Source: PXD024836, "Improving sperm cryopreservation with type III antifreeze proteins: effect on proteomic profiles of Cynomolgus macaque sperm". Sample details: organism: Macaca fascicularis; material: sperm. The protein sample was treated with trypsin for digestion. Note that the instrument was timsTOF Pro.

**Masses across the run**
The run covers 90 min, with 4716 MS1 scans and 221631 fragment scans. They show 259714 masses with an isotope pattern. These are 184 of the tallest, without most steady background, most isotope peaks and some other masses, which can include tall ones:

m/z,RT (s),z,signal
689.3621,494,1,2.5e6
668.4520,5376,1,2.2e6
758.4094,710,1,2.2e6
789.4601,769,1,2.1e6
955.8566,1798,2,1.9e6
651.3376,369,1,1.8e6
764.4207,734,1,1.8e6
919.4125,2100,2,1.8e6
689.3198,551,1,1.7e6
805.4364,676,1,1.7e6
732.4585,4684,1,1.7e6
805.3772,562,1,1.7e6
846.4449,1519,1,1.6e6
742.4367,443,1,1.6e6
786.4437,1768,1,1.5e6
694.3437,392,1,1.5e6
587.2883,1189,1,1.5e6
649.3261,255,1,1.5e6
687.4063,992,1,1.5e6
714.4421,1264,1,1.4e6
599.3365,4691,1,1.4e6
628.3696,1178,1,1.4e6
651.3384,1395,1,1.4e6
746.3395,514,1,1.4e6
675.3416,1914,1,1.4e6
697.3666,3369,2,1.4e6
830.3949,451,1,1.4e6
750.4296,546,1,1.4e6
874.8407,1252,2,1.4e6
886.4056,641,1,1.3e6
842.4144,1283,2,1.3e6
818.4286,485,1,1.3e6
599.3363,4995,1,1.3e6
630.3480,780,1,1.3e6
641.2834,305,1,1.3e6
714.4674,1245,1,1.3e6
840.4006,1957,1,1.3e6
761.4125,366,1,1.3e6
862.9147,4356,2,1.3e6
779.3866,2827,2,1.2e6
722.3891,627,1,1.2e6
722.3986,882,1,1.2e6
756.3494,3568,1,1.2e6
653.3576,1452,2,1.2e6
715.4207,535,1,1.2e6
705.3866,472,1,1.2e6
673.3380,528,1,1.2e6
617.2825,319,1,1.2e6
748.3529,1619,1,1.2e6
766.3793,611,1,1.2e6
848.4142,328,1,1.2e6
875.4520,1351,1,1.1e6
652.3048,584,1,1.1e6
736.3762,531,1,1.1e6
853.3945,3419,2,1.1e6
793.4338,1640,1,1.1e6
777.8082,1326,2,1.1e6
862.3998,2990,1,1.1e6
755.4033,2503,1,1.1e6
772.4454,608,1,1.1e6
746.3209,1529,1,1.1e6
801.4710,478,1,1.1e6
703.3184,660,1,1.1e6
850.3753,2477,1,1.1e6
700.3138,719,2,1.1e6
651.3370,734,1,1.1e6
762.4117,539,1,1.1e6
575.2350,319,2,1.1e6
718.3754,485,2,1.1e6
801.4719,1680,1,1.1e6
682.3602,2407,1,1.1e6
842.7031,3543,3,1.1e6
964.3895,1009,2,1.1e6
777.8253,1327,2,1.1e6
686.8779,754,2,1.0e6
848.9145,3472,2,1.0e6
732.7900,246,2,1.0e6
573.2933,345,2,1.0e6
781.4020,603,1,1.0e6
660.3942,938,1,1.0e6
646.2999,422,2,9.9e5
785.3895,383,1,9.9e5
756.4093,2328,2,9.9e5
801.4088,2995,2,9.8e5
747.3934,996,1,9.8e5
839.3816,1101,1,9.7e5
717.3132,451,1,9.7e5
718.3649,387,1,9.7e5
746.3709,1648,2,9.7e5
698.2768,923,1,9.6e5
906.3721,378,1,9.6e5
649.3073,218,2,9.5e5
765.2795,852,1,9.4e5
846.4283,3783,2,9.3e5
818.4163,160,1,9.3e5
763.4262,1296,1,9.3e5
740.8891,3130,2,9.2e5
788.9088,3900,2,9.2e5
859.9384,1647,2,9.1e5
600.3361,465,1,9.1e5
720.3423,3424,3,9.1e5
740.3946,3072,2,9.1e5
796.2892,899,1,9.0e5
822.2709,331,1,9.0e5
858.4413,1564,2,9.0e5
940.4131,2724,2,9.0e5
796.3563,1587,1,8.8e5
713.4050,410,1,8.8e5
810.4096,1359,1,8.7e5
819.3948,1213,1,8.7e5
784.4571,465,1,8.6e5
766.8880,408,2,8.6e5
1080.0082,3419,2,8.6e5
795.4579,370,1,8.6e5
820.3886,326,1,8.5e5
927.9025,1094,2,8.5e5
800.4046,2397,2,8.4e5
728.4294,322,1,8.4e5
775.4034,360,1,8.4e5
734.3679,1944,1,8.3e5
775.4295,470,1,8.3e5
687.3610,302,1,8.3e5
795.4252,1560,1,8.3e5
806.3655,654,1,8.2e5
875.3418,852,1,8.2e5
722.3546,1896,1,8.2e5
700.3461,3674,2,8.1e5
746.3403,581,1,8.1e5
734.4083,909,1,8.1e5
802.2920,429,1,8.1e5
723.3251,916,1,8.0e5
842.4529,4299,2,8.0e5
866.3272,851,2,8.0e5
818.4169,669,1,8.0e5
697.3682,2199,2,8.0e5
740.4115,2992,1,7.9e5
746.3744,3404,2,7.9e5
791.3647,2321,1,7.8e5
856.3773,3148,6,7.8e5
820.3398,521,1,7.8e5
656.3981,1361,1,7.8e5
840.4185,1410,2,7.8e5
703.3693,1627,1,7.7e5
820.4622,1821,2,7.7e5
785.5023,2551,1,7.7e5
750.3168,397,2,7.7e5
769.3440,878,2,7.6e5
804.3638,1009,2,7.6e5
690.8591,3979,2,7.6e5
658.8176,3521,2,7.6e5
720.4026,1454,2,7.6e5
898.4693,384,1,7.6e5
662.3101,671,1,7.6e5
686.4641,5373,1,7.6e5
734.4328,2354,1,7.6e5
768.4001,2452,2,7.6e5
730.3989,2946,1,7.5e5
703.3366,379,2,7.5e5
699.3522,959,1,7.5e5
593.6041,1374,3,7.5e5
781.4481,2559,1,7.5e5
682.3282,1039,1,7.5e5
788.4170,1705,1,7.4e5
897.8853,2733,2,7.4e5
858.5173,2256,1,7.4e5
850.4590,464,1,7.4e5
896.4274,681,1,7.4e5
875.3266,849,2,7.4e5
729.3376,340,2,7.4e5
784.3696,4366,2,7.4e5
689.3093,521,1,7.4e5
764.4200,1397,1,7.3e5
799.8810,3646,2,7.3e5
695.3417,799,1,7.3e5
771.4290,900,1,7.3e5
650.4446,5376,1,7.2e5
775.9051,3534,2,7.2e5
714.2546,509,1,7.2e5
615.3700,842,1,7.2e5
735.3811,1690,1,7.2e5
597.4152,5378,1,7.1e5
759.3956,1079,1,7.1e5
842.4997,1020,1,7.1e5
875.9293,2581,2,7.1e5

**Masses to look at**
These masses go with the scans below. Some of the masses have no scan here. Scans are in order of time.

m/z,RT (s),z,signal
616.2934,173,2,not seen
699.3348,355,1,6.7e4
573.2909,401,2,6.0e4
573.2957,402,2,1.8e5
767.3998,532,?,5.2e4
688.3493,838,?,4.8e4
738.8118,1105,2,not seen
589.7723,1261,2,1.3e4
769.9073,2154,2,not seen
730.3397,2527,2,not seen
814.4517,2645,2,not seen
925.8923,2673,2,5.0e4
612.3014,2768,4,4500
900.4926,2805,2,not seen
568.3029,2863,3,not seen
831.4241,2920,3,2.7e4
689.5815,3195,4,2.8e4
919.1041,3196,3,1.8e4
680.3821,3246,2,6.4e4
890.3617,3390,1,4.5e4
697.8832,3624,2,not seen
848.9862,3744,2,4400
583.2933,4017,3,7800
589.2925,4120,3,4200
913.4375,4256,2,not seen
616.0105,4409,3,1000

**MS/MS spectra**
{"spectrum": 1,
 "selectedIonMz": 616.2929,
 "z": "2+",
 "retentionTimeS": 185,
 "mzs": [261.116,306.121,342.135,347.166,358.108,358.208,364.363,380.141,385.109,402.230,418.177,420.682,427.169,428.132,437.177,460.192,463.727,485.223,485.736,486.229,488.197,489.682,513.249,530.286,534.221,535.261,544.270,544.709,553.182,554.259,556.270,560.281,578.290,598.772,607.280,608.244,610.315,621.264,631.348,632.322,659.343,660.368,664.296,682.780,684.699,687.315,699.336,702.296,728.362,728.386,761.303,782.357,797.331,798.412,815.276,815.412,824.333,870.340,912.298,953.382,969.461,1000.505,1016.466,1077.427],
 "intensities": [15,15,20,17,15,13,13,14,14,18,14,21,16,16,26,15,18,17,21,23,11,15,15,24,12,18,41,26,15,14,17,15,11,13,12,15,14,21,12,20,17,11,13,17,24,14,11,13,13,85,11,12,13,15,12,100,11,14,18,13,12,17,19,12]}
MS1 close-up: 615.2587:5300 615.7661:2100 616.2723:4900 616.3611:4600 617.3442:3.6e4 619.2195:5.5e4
Ion assignments: 402.230: y4, 530.286: y5 +Q, 631.348: y6 +T, 728.386: y7 +P, 815.412: y8 +S, 1000.505: y10 +GQ, 544.270: y11(2+) +S, 702.296: b8, 798.412: y8-NH3, 463.727: y9-NH3(2+), 535.261: y11-H2O(2+), 870.340: b10-NH3, 607.280: parent-H2O(2+)
Suggested sequence: SGSGQSPTQGTPK (99%)

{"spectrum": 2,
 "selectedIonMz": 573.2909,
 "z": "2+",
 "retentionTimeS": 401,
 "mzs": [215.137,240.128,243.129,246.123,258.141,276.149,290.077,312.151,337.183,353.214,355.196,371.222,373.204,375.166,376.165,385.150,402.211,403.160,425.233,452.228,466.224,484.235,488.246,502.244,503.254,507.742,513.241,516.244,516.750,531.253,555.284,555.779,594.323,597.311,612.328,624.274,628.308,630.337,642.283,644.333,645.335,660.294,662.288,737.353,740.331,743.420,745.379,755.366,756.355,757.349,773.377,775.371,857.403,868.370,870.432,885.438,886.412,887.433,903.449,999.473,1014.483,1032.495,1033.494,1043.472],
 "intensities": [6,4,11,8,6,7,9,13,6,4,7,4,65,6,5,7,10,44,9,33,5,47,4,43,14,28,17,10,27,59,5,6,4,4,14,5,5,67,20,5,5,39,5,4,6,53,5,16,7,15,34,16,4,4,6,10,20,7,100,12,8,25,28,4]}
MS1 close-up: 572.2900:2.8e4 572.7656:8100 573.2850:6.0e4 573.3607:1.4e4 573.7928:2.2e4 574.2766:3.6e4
Ion assignments: 276.149: y2 +EK, 373.204: y3 +P, 502.244: y4 +E, 630.337: y5 +K, 743.420: y6 +L, 903.449: y7 +C(+57.02), 452.228: y7(2+), 1032.495: y8 +E, 516.750: y8(2+), 243.129: b2 +LE, 403.160: b3 +C(+57.02), 516.244: b4 +L, 644.333: b5 +K, 773.377: b6 +E, 870.432: b7 +P, 999.473: b8 +E, 258.141: y2-H2O, 355.196: y3-H2O, 484.235: y4-H2O, 612.328: y5-H2O, 885.438: y7-H2O, 1014.483: y8-H2O, 507.742: y8-H2O(2+), 385.150: b3-H2O, 755.366: b6-H2O, 756.355: b6-NH3, 215.137: a2, 375.166: a3, 488.246: a4, 745.379: a6, 290.077: internal-EC(+57.02), 353.214: internal-LKE-H2O, 371.222: internal-LKE, 402.211: internal-C(+57.02)LK, 531.253: internal-EC(+57.02)LK, 1033.494: y8 isotope
Suggested sequence: LEC(+57.02)LKEPEK (99%)

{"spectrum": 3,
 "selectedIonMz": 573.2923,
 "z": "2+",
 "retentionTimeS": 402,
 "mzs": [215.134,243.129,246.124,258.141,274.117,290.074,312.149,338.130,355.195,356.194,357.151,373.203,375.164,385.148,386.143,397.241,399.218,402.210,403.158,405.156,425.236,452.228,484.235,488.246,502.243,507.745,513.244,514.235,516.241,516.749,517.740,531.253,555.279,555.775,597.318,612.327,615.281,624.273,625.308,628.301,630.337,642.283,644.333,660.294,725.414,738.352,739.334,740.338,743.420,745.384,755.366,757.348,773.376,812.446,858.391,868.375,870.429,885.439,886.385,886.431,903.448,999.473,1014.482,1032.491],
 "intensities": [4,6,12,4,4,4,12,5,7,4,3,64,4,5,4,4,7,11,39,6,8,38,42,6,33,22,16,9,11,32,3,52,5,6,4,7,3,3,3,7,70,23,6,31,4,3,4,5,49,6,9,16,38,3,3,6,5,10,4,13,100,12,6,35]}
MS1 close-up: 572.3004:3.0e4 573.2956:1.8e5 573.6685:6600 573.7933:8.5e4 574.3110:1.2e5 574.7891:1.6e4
Same precursor as scan 2 and at about the same time. Shared peaks include that scan's y3, y4, y5, y6, y7, y7(2+), y8 and y8(2+).
Ion assignments: 373.203: y3 +PEK, 502.243: y4 +E, 630.337: y5 +K, 743.420: y6 +L, 903.448: y7 +C(+57.02), 452.228: y7(2+), 1032.491: y8 +E, 516.749: y8(2+), 243.129: b2 +LE, 403.158: b3 +C(+57.02), 516.241: b4 +L, 644.333: b5 +K, 773.376: b6 +E, 870.429: b7 +P, 999.473: b8 +E, 258.141: y2-H2O, 355.195: y3-H2O, 484.235: y4-H2O, 612.327: y5-H2O, 725.414: y6-H2O, 885.439: y7-H2O, 1014.482: y8-H2O, 507.745: y8-H2O(2+), 385.148: b3-H2O, 755.366: b6-H2O, 215.134: a2, 375.164: a3, 488.246: a4, 745.384: a6, 246.124: internal-C(+57.02)L-CO, 274.117: internal-C(+57.02)L, 290.074: internal-EC(+57.02), 402.210: internal-C(+57.02)LK, 531.253: internal-EC(+57.02)LK
Suggested sequence: LEC(+57.02)LKEPEK (99%)

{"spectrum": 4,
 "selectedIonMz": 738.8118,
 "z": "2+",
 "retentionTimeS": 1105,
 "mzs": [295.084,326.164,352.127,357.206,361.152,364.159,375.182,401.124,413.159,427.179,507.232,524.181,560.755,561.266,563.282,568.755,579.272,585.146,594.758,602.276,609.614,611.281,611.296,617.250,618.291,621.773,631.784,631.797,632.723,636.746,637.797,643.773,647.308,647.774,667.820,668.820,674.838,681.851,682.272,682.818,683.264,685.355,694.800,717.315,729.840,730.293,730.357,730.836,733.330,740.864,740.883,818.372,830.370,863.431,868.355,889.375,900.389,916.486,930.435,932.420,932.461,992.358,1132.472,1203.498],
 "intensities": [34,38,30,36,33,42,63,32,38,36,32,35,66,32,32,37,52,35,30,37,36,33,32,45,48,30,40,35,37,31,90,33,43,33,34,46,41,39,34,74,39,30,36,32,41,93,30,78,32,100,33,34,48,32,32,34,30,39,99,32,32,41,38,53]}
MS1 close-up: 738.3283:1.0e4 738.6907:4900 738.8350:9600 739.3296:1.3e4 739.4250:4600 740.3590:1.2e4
Ion assignments: -
Suggested sequence: not identified

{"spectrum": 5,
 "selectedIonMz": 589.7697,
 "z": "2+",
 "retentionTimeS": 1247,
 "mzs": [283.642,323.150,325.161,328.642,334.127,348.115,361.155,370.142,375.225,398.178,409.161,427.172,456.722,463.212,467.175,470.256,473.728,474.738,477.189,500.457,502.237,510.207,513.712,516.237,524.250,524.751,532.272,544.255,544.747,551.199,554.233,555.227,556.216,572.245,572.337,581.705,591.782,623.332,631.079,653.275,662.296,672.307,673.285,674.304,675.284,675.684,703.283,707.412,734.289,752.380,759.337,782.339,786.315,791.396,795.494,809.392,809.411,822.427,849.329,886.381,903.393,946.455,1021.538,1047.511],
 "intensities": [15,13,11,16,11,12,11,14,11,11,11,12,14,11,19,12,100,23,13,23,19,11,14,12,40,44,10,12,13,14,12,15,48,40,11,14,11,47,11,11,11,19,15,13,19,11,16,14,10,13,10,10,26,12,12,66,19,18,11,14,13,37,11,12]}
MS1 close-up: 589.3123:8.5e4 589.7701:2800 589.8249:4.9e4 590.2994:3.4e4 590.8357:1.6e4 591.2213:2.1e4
Ion assignments: 375.225: y3 +VEK, 623.332: y5 +FT, 752.380: y6 +E, 809.411: y7 +G, 946.455: y8 +H, 473.728: y8(2+), 1047.511: y9 +T, 524.250: y9(2+), 427.172: b4, 556.216: b5 +E, 703.283: b6 +F, 903.393: b8 +TV, 791.396: y7-H2O, 409.161: b4-H2O, 786.315: b7-H2O, 675.284: a6, 524.751: y9(2+) isotope
Suggested sequence: MTHGEFTVEK (99%)

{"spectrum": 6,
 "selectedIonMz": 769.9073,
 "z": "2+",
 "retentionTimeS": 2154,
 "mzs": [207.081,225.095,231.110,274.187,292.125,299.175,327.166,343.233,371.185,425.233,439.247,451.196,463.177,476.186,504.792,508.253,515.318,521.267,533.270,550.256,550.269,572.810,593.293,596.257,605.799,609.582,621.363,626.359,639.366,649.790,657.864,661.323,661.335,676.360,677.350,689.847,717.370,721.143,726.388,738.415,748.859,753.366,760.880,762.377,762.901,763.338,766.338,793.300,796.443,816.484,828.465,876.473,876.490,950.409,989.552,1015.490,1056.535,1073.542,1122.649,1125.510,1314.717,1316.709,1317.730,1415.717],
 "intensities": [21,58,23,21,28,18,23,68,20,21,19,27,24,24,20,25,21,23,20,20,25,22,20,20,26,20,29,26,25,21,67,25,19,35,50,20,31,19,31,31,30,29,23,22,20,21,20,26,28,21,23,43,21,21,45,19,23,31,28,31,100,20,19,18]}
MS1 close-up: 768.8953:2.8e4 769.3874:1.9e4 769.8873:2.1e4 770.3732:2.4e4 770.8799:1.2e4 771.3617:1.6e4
Ion assignments: 343.233: y3 +PVK, 676.360: y6 +FGE, 876.490: y8 +TV, 989.552: y9 +I, 1314.717: y12 +PEV, 657.864: y12(2+), 726.388: y13(2+) +H, 225.095: b2 +SH, 451.196: b4 +PE, 550.256: b5 +V, 439.247: internal-PEVI, 639.366: internal-PEVITV
Suggested sequence: SHPEVITVFGEPVK (99%)

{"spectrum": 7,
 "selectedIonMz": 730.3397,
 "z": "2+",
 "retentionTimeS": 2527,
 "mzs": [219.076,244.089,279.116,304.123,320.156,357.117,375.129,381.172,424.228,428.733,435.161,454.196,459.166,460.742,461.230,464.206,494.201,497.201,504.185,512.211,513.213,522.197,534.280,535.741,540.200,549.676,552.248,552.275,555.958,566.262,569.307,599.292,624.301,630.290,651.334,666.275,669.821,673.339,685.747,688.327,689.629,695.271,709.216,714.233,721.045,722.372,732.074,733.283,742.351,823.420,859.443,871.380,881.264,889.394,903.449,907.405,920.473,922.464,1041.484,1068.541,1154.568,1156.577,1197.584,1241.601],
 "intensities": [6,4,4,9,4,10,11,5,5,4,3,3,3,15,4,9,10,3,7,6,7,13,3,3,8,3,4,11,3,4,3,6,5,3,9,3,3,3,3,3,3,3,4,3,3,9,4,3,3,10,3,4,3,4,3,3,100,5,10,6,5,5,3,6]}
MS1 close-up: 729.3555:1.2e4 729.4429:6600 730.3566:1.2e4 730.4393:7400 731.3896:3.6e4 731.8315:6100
Ion assignments: 552.275: y4, 651.334: y5 +V, 722.372: y6 +A, 823.420: y7 +T, 920.473: y8 +P, 460.742: y8(2+), 534.280: y9(2+) +F, 1154.568: y10 +S, 1241.601: y11 +S, 219.076: b2 +MS, 540.200: b5 +SSF, 903.449: y8-NH3, 375.129: b4-H2O, 522.197: b5-H2O, 512.211: a5, 599.292: internal-PTAVET
Suggested sequence: MSSSFPTAVETFR (99%)

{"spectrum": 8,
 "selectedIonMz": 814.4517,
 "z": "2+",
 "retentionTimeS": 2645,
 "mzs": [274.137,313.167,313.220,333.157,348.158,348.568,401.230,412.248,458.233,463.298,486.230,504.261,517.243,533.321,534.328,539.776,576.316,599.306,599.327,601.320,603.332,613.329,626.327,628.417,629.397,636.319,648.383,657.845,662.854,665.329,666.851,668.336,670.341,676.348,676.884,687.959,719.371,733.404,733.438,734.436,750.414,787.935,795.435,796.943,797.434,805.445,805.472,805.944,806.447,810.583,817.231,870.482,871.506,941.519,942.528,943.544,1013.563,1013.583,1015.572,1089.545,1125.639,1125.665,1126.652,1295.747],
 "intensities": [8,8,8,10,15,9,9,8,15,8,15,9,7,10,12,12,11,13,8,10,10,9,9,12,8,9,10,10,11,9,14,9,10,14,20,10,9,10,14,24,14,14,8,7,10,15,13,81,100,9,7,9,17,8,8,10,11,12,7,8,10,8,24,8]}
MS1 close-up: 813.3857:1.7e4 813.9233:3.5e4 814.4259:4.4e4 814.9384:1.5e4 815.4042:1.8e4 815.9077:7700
Ion assignments: 533.321: y5, 733.438: y7 +SI, 870.482: y8 +H, 941.519: y9 +A, 1125.665: y11 +LA, 1295.747: y13 +GI, 648.383: y13(2+), 676.884: y14(2+) +G, 750.414: y15(2+) +F, 333.157: b3 +QFG, 629.397: y6-NH3, 486.230: b5-NH3, 599.327: b6-NH3, 670.341: b7-NH3, 539.776: b11-NH3(2+), 676.348: b14-NH3(2+), 805.445: parent-H2O(2+), 805.944: parent-NH3(2+), 274.137: internal-ATT, 806.447: parent-NH3(2+) isotope, 942.528: y9 isotope
Suggested sequence: QFGGILAAHSIATTLK (90%)

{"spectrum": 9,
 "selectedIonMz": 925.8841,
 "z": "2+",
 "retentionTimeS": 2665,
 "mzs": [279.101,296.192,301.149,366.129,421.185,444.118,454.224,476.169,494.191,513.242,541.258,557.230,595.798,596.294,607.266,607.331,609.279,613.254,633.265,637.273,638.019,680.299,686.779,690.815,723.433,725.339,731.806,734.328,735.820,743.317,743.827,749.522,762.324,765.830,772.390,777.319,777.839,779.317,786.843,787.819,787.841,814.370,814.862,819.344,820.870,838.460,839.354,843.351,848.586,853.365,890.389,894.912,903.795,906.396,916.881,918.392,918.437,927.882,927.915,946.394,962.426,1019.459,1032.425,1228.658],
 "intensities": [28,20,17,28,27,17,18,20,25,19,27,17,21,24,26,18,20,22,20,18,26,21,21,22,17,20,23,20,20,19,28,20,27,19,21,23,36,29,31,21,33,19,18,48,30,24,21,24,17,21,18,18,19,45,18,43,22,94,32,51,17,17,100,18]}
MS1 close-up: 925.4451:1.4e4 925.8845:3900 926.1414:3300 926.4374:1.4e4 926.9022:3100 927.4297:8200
Ion assignments: 279.101: y2 +ME, 366.129: y3 +S, 494.191: y4 +Q, 607.266: y5 +L, 819.344: y7 +PD, 1019.459: y9 +LS, 421.185: b3 +IFC(+57.02), 1032.425: b9, 743.317: b13(2+), 786.843: b14(2+) +S, 476.169: y4-H2O, 734.328: b13-H2O(2+), 777.839: b14-H2O(2+), 843.351: b15-H2O(2+), 916.881: parent-H2O(2+), 454.224: internal-PDLQ, 541.258: internal-PDLQS
Suggested sequence: IFC(+57.02)C(+57.02)HGGLSPDLQSME (99%)

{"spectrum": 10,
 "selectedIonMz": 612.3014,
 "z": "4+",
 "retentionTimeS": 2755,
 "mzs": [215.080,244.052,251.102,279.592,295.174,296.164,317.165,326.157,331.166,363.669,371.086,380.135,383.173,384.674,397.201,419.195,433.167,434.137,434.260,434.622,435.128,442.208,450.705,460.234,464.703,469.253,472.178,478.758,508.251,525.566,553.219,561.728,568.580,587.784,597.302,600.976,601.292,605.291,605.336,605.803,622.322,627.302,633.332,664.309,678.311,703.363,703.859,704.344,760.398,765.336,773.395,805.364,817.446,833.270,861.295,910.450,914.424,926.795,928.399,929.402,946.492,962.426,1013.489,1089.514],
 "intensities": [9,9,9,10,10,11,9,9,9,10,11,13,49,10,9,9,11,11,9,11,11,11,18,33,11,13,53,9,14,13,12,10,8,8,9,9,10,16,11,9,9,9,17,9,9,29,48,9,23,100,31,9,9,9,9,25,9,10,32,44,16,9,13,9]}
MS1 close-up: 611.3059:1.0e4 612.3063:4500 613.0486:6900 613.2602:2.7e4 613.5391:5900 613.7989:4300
Ion assignments: 460.234: y4, 773.395: y7 +AIE, 910.450: y8 +H, 703.363: y13(2+), 765.336: b7, 383.173: b7(2+), 928.399: b8 +Y, 464.703: b8(2+), 472.178: internal-PGMAD, 633.332: internal-PVAVEH, 703.859: y13(2+) isotope
Suggested sequence: RHPGMADYIPVAVEHAIEPDTK (90%)

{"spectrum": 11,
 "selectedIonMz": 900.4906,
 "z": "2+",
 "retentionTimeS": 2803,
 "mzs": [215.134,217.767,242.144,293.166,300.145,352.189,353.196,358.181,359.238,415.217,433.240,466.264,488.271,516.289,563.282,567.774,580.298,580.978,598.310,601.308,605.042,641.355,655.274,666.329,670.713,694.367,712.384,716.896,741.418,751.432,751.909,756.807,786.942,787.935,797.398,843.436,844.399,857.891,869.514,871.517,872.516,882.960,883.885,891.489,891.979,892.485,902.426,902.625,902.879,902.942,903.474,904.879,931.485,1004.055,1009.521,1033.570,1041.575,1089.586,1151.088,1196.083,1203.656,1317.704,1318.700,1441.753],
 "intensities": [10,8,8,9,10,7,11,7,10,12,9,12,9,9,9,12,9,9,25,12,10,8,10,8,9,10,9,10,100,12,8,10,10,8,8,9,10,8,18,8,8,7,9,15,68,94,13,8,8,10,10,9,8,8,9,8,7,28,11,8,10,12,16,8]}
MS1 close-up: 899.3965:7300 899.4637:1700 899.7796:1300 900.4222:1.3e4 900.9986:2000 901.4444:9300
Ion assignments: 359.238: y3 +AIR, 488.271: y4 +E, 741.418: y7 +PGV, 869.514: y8 +K, 1089.586: y10 +GY, 1317.704: y12 +DL, 751.432: y14(2+) +AL, 786.942: y15(2+) +A, 598.310: b6, 931.485: b9 +LGY, 1441.753: b14, 352.189: b4-H2O, 466.264: b5-NH3, 580.298: b6-H2O, 694.367: b7-NH3, 1041.575: b10-H2O, 712.384: b14-H2O(2+), 891.489: parent-H2O(2+), 891.979: parent-NH3(2+), 892.485: parent-NH3(2+) isotope, 1318.700: y12 isotope
Suggested sequence: QVAALDLGYKPGVEAIR (99%)

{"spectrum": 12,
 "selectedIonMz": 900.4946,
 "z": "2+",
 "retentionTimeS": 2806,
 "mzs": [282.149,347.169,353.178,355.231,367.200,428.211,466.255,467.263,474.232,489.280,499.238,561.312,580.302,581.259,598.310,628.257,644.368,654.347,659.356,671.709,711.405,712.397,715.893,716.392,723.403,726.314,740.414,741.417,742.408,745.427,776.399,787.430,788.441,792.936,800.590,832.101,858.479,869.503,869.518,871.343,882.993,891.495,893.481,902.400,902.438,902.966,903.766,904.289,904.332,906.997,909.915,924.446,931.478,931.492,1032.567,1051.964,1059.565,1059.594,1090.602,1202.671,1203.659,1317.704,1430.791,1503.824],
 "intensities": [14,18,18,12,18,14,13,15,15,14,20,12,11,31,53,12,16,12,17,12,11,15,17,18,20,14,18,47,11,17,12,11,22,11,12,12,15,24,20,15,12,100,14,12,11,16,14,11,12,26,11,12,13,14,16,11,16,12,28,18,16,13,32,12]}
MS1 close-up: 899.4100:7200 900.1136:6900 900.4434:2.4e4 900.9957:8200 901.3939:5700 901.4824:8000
Same precursor as scan 11 and at about the same time. Shared peaks include that scan's b6, b9, y7, y8 and y12.
Ion assignments: 644.368: y6, 741.417: y7 +P, 869.518: y8 +K, 1032.567: y9 +Y, 1202.671: y11 +LG, 1317.704: y12 +D, 659.356: y12(2+), 1430.791: y13 +L, 715.893: y13(2+), 598.310: b6, 711.405: b7 +L, 931.492: b9 +GY, 1059.594: b10 +K, 723.403: y7-H2O, 742.408: y14-H2O(2+), 282.149: b3-NH3, 353.178: b4-NH3, 466.255: b5-NH3, 580.302: b6-H2O, 891.495: parent-H2O(2+), 355.231: internal-VAAL, 716.392: y13(2+) isotope
Suggested sequence: QVAALDLGYKPGVEAIR (99%)

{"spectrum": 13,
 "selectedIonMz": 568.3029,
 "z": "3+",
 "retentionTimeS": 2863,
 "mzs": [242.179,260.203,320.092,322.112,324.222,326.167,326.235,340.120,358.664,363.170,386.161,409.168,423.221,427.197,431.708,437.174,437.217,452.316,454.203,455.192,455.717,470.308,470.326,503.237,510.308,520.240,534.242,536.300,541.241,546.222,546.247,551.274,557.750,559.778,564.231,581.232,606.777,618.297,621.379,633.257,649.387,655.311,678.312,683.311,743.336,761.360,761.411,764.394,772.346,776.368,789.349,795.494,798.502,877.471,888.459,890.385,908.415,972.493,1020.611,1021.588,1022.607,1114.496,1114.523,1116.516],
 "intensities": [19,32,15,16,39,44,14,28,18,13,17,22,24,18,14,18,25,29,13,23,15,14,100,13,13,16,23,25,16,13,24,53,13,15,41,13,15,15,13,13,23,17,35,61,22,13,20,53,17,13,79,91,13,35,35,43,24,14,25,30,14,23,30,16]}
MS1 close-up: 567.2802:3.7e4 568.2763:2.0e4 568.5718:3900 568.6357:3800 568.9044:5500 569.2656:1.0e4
Ion assignments: 470.326: y4, 795.494: y7 +PID, 1020.611: y9 +PQ, 546.247: b5, 683.311: b6 +H, 908.415: b8 +PQ, 503.237: b9(2+) +P, 559.778: b10(2+) +I, 452.316: y4-H2O, 551.274: b10-NH3(2+), 655.311: a6, 322.112: internal-SDH-H2O, 324.222: internal-PLL, 326.167: internal-PID, 340.120: internal-SDH, 363.170: internal-HPQ, 423.221: internal-PIDP, 437.174: internal-SDHP, 536.300: internal-PIDPL, 649.387: internal-PIDPLL
Suggested sequence: FT(-18.01)ISDHPQPIDPLLK (15%); or FTIS(-18.01)DHPQPIDPLLK (10%); or FTISD(-18.01)HPQPIDPLLK (10%); or something else (65%)
The site of the modification is ambiguous.

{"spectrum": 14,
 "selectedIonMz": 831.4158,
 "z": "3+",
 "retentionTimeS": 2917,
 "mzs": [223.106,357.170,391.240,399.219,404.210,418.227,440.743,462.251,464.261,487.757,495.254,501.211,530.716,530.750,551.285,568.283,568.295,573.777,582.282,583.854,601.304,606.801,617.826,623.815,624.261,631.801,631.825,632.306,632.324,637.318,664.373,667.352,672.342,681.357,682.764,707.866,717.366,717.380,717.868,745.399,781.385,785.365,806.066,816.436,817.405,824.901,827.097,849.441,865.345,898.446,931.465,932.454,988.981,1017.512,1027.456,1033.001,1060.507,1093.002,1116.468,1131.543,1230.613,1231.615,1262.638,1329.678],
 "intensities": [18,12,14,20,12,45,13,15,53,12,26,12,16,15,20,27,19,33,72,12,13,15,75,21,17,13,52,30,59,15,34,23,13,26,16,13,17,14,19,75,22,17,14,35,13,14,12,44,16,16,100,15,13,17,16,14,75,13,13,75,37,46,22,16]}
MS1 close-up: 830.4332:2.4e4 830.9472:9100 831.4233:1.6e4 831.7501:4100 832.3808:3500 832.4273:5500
Ion assignments: 418.227: y4, 632.324: y6 +DV, 745.399: y7 +L, 816.436: y8 +A, 931.465: y9 +D, 1060.507: y10 +E, 530.750: y10(2+), 1131.543: y11 +A, 1230.613: y12 +V, 1329.678: y13 +V, 464.261: b4, 551.285: b5 +S, 664.373: b6 +L, 849.441: b8 +GQ, 582.282: b11(2+) +GQE, 1262.638: b12 +V, 631.825: b12(2+), 681.357: b13(2+) +V, 781.385: b15(2+) +AE, 606.801: y12-H2O(2+), 785.365: y15-NH3(2+), 1017.512: b10-NH3, 573.777: b11-NH3(2+), 672.342: b13-H2O(2+), 707.866: b14-H2O(2+), 399.219: internal-EVVA, 1231.615: y12 isotope
Suggested sequence: LHNVSLGQGQEVVAEDALDVAAEK (99%)

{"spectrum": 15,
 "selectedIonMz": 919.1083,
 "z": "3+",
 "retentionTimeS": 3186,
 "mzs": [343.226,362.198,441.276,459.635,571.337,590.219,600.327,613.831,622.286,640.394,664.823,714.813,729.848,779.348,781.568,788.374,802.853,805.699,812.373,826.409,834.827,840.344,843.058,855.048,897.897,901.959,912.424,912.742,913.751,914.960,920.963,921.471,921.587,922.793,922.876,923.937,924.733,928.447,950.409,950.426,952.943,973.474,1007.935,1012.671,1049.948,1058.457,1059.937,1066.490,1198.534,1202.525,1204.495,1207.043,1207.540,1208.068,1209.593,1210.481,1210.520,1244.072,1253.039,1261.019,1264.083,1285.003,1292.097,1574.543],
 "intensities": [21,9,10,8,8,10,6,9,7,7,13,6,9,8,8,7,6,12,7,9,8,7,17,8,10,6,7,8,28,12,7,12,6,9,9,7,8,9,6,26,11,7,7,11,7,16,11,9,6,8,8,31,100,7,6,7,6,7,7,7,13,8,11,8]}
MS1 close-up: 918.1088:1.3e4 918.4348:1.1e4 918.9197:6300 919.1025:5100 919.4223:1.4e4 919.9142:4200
Ion assignments: 812.373: y6, 950.426: y15(2+), 1007.935: y16(2+) +D, 1058.457: y17(2+) +T, 1207.043: y20(2+) +PSI, 343.226: b3 +TKI, 640.394: b6 +PSI, 914.960: b16(2+), 1049.948: y17-NH3(2+), 1198.534: y20-NH3(2+)
Suggested sequence: TKIPSITDPNFINNC(+57.02)LDAHNEWR (90%)

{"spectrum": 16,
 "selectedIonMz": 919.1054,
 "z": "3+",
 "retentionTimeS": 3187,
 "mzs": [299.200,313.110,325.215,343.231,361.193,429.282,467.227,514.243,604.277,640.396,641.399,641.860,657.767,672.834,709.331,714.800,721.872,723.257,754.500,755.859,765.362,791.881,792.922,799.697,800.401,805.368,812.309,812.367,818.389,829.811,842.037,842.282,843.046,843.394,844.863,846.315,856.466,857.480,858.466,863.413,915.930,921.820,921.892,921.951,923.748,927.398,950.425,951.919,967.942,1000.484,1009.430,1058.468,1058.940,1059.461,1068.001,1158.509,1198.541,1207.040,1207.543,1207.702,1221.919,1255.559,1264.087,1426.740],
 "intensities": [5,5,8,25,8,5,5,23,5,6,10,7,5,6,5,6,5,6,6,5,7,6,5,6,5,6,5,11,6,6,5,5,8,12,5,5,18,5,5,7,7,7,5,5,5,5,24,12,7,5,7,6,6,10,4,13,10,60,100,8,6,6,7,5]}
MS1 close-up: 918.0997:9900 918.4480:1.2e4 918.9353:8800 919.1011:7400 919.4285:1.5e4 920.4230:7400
Same precursor as scan 15 and at about the same time. Shared peaks include that scan's b3, b6, y6, y15(2+), y17(2+) and y20(2+).
Ion assignments: 361.193: y2 +WR, 604.277: y4 +NE, 812.367: y6 +AH, 927.398: y7 +D, 714.800: y11(2+), 844.863: y13(2+) +FI, 950.425: y15(2+) +PN, 1058.468: y17(2+) +TD, 1158.509: y19(2+) +SI, 1207.040: y20(2+) +P, 343.231: b3 +TKI, 640.396: b6 +PSI, 856.466: b8 +TD, 1198.541: y20-NH3(2+), 325.215: b3-H2O, 1068.001: b19-NH3(2+), 514.243: internal-PSITD, 1207.543: y20(2+) isotope
Suggested sequence: TKIPSITDPNFINNC(+57.02)LDAHNEWR (90%)

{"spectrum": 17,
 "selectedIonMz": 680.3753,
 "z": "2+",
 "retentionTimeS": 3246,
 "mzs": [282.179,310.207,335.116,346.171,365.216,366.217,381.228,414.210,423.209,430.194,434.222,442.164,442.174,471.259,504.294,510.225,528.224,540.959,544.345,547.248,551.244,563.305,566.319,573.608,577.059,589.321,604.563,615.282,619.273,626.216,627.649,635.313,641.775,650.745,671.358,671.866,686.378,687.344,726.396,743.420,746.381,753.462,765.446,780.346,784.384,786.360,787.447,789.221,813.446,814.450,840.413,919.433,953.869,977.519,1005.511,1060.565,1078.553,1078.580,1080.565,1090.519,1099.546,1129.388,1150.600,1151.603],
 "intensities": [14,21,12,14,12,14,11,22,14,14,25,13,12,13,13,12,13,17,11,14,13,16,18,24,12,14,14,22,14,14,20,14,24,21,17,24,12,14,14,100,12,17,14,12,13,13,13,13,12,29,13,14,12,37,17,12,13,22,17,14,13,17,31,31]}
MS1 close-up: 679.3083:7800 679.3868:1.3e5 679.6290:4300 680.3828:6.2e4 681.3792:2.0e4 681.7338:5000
Ion assignments: 434.222: y4, 743.420: y7 +PVI, 814.450: y8 +A, 977.519: y9 +Y, 1078.580: y10 +T, 282.179: b3 +PLA, 813.446: b8, 726.396: y7-NH3, 1060.565: y10-H2O, 365.216: b4-H2O, 671.358: parent-H2O(2+), 671.866: parent-NH3(2+)
Suggested sequence: PLATYAPVISAEK (75%); or something else (25%)

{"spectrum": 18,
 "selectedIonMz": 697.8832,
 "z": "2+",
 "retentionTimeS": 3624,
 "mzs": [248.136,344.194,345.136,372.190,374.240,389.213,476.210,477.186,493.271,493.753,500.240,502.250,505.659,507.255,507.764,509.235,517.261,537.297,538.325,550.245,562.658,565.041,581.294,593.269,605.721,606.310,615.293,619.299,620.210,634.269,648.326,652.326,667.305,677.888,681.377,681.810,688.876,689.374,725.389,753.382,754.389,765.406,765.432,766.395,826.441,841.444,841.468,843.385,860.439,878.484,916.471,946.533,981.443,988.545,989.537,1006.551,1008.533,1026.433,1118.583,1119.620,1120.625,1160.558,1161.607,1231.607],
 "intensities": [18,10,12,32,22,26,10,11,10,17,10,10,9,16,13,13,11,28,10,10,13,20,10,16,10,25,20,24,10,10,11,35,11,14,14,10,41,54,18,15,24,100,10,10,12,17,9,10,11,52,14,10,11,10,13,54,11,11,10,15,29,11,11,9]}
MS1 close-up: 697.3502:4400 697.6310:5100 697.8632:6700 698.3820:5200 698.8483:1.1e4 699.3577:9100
Ion assignments: 374.240: y3 +NIK, 537.297: y4 +Y, 652.326: y5 +D, 765.406: y6 +I, 878.484: y7 +L, 1006.551: y8 +Q, 1119.620: y9 +L, 389.213: b3 +QFL, 517.261: b4 +Q, 988.545: y8-H2O, 989.537: y8-NH3, 372.190: b3-NH3, 500.240: b4-NH3, 841.444: b7-NH3, 1231.607: b10-NH3, 248.136: a2, 688.876: parent-H2O(2+), 689.374: parent-NH3(2+)
Suggested sequence: QFLQLIDYNIK (99%)

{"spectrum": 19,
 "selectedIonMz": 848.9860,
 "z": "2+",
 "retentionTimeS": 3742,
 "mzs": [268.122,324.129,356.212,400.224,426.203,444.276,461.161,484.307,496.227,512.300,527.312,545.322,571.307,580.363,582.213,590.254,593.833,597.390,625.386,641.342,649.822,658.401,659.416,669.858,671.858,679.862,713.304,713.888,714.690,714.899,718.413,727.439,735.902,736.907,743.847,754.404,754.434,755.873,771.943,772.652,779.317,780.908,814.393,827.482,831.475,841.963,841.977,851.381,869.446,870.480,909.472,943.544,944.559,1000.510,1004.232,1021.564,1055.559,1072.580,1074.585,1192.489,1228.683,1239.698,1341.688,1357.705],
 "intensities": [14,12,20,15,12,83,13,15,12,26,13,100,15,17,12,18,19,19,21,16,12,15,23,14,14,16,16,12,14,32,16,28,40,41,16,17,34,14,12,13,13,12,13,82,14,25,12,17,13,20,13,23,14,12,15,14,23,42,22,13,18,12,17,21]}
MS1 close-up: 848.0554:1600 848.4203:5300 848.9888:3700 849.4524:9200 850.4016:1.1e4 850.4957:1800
Ion assignments: 444.276: y4, 545.322: y5 +T, 658.401: y6 +L, 943.544: y8 +NK(+43.01), 1072.580: y9 +E, 1228.683: y11 +GV, 1357.705: y12 +E, 735.902: y13(2+) +L, 625.386: b6, 754.434: b7 +E, 527.312: y5-H2O, 1055.559: y9-NH3, 1021.564: b9-H2O, 597.390: a6, 356.212: internal-LLE
Suggested sequence: LLLEGVENK(+43.01)LTPSLK (90%)

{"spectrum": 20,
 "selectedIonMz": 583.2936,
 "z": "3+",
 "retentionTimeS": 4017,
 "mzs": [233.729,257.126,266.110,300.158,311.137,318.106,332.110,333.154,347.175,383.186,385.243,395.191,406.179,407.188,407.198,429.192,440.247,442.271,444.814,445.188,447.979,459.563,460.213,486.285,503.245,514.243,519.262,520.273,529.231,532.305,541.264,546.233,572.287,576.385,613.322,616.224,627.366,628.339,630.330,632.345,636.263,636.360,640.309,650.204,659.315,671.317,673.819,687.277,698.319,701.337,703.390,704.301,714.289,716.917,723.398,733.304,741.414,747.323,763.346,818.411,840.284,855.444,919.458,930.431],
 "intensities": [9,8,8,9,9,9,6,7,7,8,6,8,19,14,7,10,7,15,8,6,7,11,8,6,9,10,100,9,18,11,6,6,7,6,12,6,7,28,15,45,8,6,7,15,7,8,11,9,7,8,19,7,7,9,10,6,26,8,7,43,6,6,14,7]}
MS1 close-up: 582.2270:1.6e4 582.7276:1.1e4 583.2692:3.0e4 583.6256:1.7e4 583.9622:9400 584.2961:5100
Ion assignments: 406.179: y3 +C(+57.02)AR, 519.262: y4 +I, 632.345: y5 +I, 703.390: y6 +A, 818.411: y7 +D, 919.458: y8 +T, 385.243: b4, 486.285: b5 +T, 673.819: y12-NH3(2+), 698.319: b7-H2O, 445.188: internal-ITDD
Suggested sequence: SALITDDLTDAIIC(+57.02)AR (99%)

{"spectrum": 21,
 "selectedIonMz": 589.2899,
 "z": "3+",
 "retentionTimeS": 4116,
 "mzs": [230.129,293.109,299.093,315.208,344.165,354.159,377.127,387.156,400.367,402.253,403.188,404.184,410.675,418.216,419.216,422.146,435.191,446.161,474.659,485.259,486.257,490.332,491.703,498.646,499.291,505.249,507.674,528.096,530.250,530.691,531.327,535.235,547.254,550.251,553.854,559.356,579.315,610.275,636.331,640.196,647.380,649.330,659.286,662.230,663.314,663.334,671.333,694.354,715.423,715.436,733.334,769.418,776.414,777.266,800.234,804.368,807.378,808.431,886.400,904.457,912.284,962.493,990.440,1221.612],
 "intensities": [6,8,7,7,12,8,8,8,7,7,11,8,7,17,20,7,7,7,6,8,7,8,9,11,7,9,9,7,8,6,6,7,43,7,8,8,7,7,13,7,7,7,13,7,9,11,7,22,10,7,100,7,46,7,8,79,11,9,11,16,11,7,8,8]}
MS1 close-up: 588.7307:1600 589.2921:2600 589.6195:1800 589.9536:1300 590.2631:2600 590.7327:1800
Ion assignments: 418.216: y3 +GWR, 547.254: y4 +E, 733.334: y5 +W, 804.368: y6 +A, 990.440: y7 +W, 550.251: b4, 663.334: b5 +L, 776.414: b6 +L, 962.493: b7 +W, 344.165: y2-NH3, 403.188: b3-H2O, 404.184: b3-NH3, 293.109: internal-YE, 485.259: internal-EELL, 535.235: internal-YEEL
Suggested sequence: KYEELLWAWEGWR (99%)

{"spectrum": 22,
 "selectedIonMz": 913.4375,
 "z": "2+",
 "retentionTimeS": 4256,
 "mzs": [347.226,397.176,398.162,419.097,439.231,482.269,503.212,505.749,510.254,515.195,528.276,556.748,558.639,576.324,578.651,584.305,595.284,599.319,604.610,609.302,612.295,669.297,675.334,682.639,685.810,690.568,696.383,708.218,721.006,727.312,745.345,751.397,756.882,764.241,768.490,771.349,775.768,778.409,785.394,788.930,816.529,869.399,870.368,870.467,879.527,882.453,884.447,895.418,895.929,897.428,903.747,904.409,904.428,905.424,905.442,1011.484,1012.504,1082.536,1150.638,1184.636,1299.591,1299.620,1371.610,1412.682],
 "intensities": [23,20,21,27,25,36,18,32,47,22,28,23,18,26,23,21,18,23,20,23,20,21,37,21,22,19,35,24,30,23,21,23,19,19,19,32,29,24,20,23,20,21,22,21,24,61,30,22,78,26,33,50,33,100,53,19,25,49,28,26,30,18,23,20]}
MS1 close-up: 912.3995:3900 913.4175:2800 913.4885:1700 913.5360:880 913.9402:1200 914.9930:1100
Ion assignments: 696.383: y5, 882.453: y6 +W, 1082.536: y8 +AE, 756.882: y12(2+), 785.394: y13(2+) +G, 528.276: b5, 397.176: b4-H2O, 398.162: b4-NH3, 612.295: b6-NH3, 727.312: b7-NH3, 904.428: parent-H2O(2+)
Suggested sequence: QQGTLTDAEWNFFLR (90%)

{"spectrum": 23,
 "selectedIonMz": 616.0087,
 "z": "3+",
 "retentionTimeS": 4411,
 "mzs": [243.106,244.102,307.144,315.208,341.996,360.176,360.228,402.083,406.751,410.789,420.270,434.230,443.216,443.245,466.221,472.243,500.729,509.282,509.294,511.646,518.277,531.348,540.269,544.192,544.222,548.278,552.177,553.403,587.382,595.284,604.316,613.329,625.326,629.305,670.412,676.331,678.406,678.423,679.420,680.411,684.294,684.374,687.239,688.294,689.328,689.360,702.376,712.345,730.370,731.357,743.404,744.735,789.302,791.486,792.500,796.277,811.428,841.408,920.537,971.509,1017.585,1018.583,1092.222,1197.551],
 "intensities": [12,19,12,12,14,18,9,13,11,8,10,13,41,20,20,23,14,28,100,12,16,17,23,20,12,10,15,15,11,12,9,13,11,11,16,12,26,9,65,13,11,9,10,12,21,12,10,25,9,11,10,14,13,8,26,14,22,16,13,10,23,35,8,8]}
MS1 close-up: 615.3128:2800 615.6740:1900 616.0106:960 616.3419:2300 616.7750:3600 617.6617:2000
Ion assignments: 531.348: y5, 678.423: y6 +F, 791.486: y7 +L, 920.537: y8 +E, 1017.585: y9 +P, 509.294: y9(2+), 443.216: b4, 730.370: b7 +VTS, 625.326: b6-H2O, 712.345: b7-H2O, 811.428: b8-H2O, 702.376: a7
Suggested sequence: TVNQVTSVPELFLTAVK (90%)

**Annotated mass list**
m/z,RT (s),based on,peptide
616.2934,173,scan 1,SGSGQSPTQGTPK
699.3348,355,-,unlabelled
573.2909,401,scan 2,LEC(+57.02)LKEPEK
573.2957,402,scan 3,LEC(+57.02)LKEPEK
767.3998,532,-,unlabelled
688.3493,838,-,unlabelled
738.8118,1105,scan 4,unlabelled
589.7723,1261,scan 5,MTHGEFTVEK
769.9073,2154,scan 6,SHPEVITVFGEPVK
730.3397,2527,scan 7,MSSSFPTAVETFR
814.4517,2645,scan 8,QFGGILAAHSIATTLK
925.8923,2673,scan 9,IFC(+57.02)C(+57.02)HGGLSPDLQSME
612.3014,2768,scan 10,RHPGMADYIPVAVEHAIEPDTK
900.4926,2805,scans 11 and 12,QVAALDLGYKPGVEAIR
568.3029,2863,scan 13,FT(-18.01)ISDHPQPIDPLLK (only a guess)
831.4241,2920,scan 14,LHNVSLGQGQEVVAEDALDVAAEK
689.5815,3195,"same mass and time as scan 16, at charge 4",TKIPSITDPNFINNC(+57.02)LDAHNEWR
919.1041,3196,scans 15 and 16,TKIPSITDPNFINNC(+57.02)LDAHNEWR
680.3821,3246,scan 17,PLATYAPVISAEK (uncertain)
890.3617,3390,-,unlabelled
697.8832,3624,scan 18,QFLQLIDYNIK
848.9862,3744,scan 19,LLLEGVENK(+43.01)LTPSLK
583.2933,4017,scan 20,SALITDDLTDAIIC(+57.02)AR
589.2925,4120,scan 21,KYEELLWAWEGWR
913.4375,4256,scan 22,QQGTLTDAEWNFFLR
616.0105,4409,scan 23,TVNQVTSVPELFLTAVK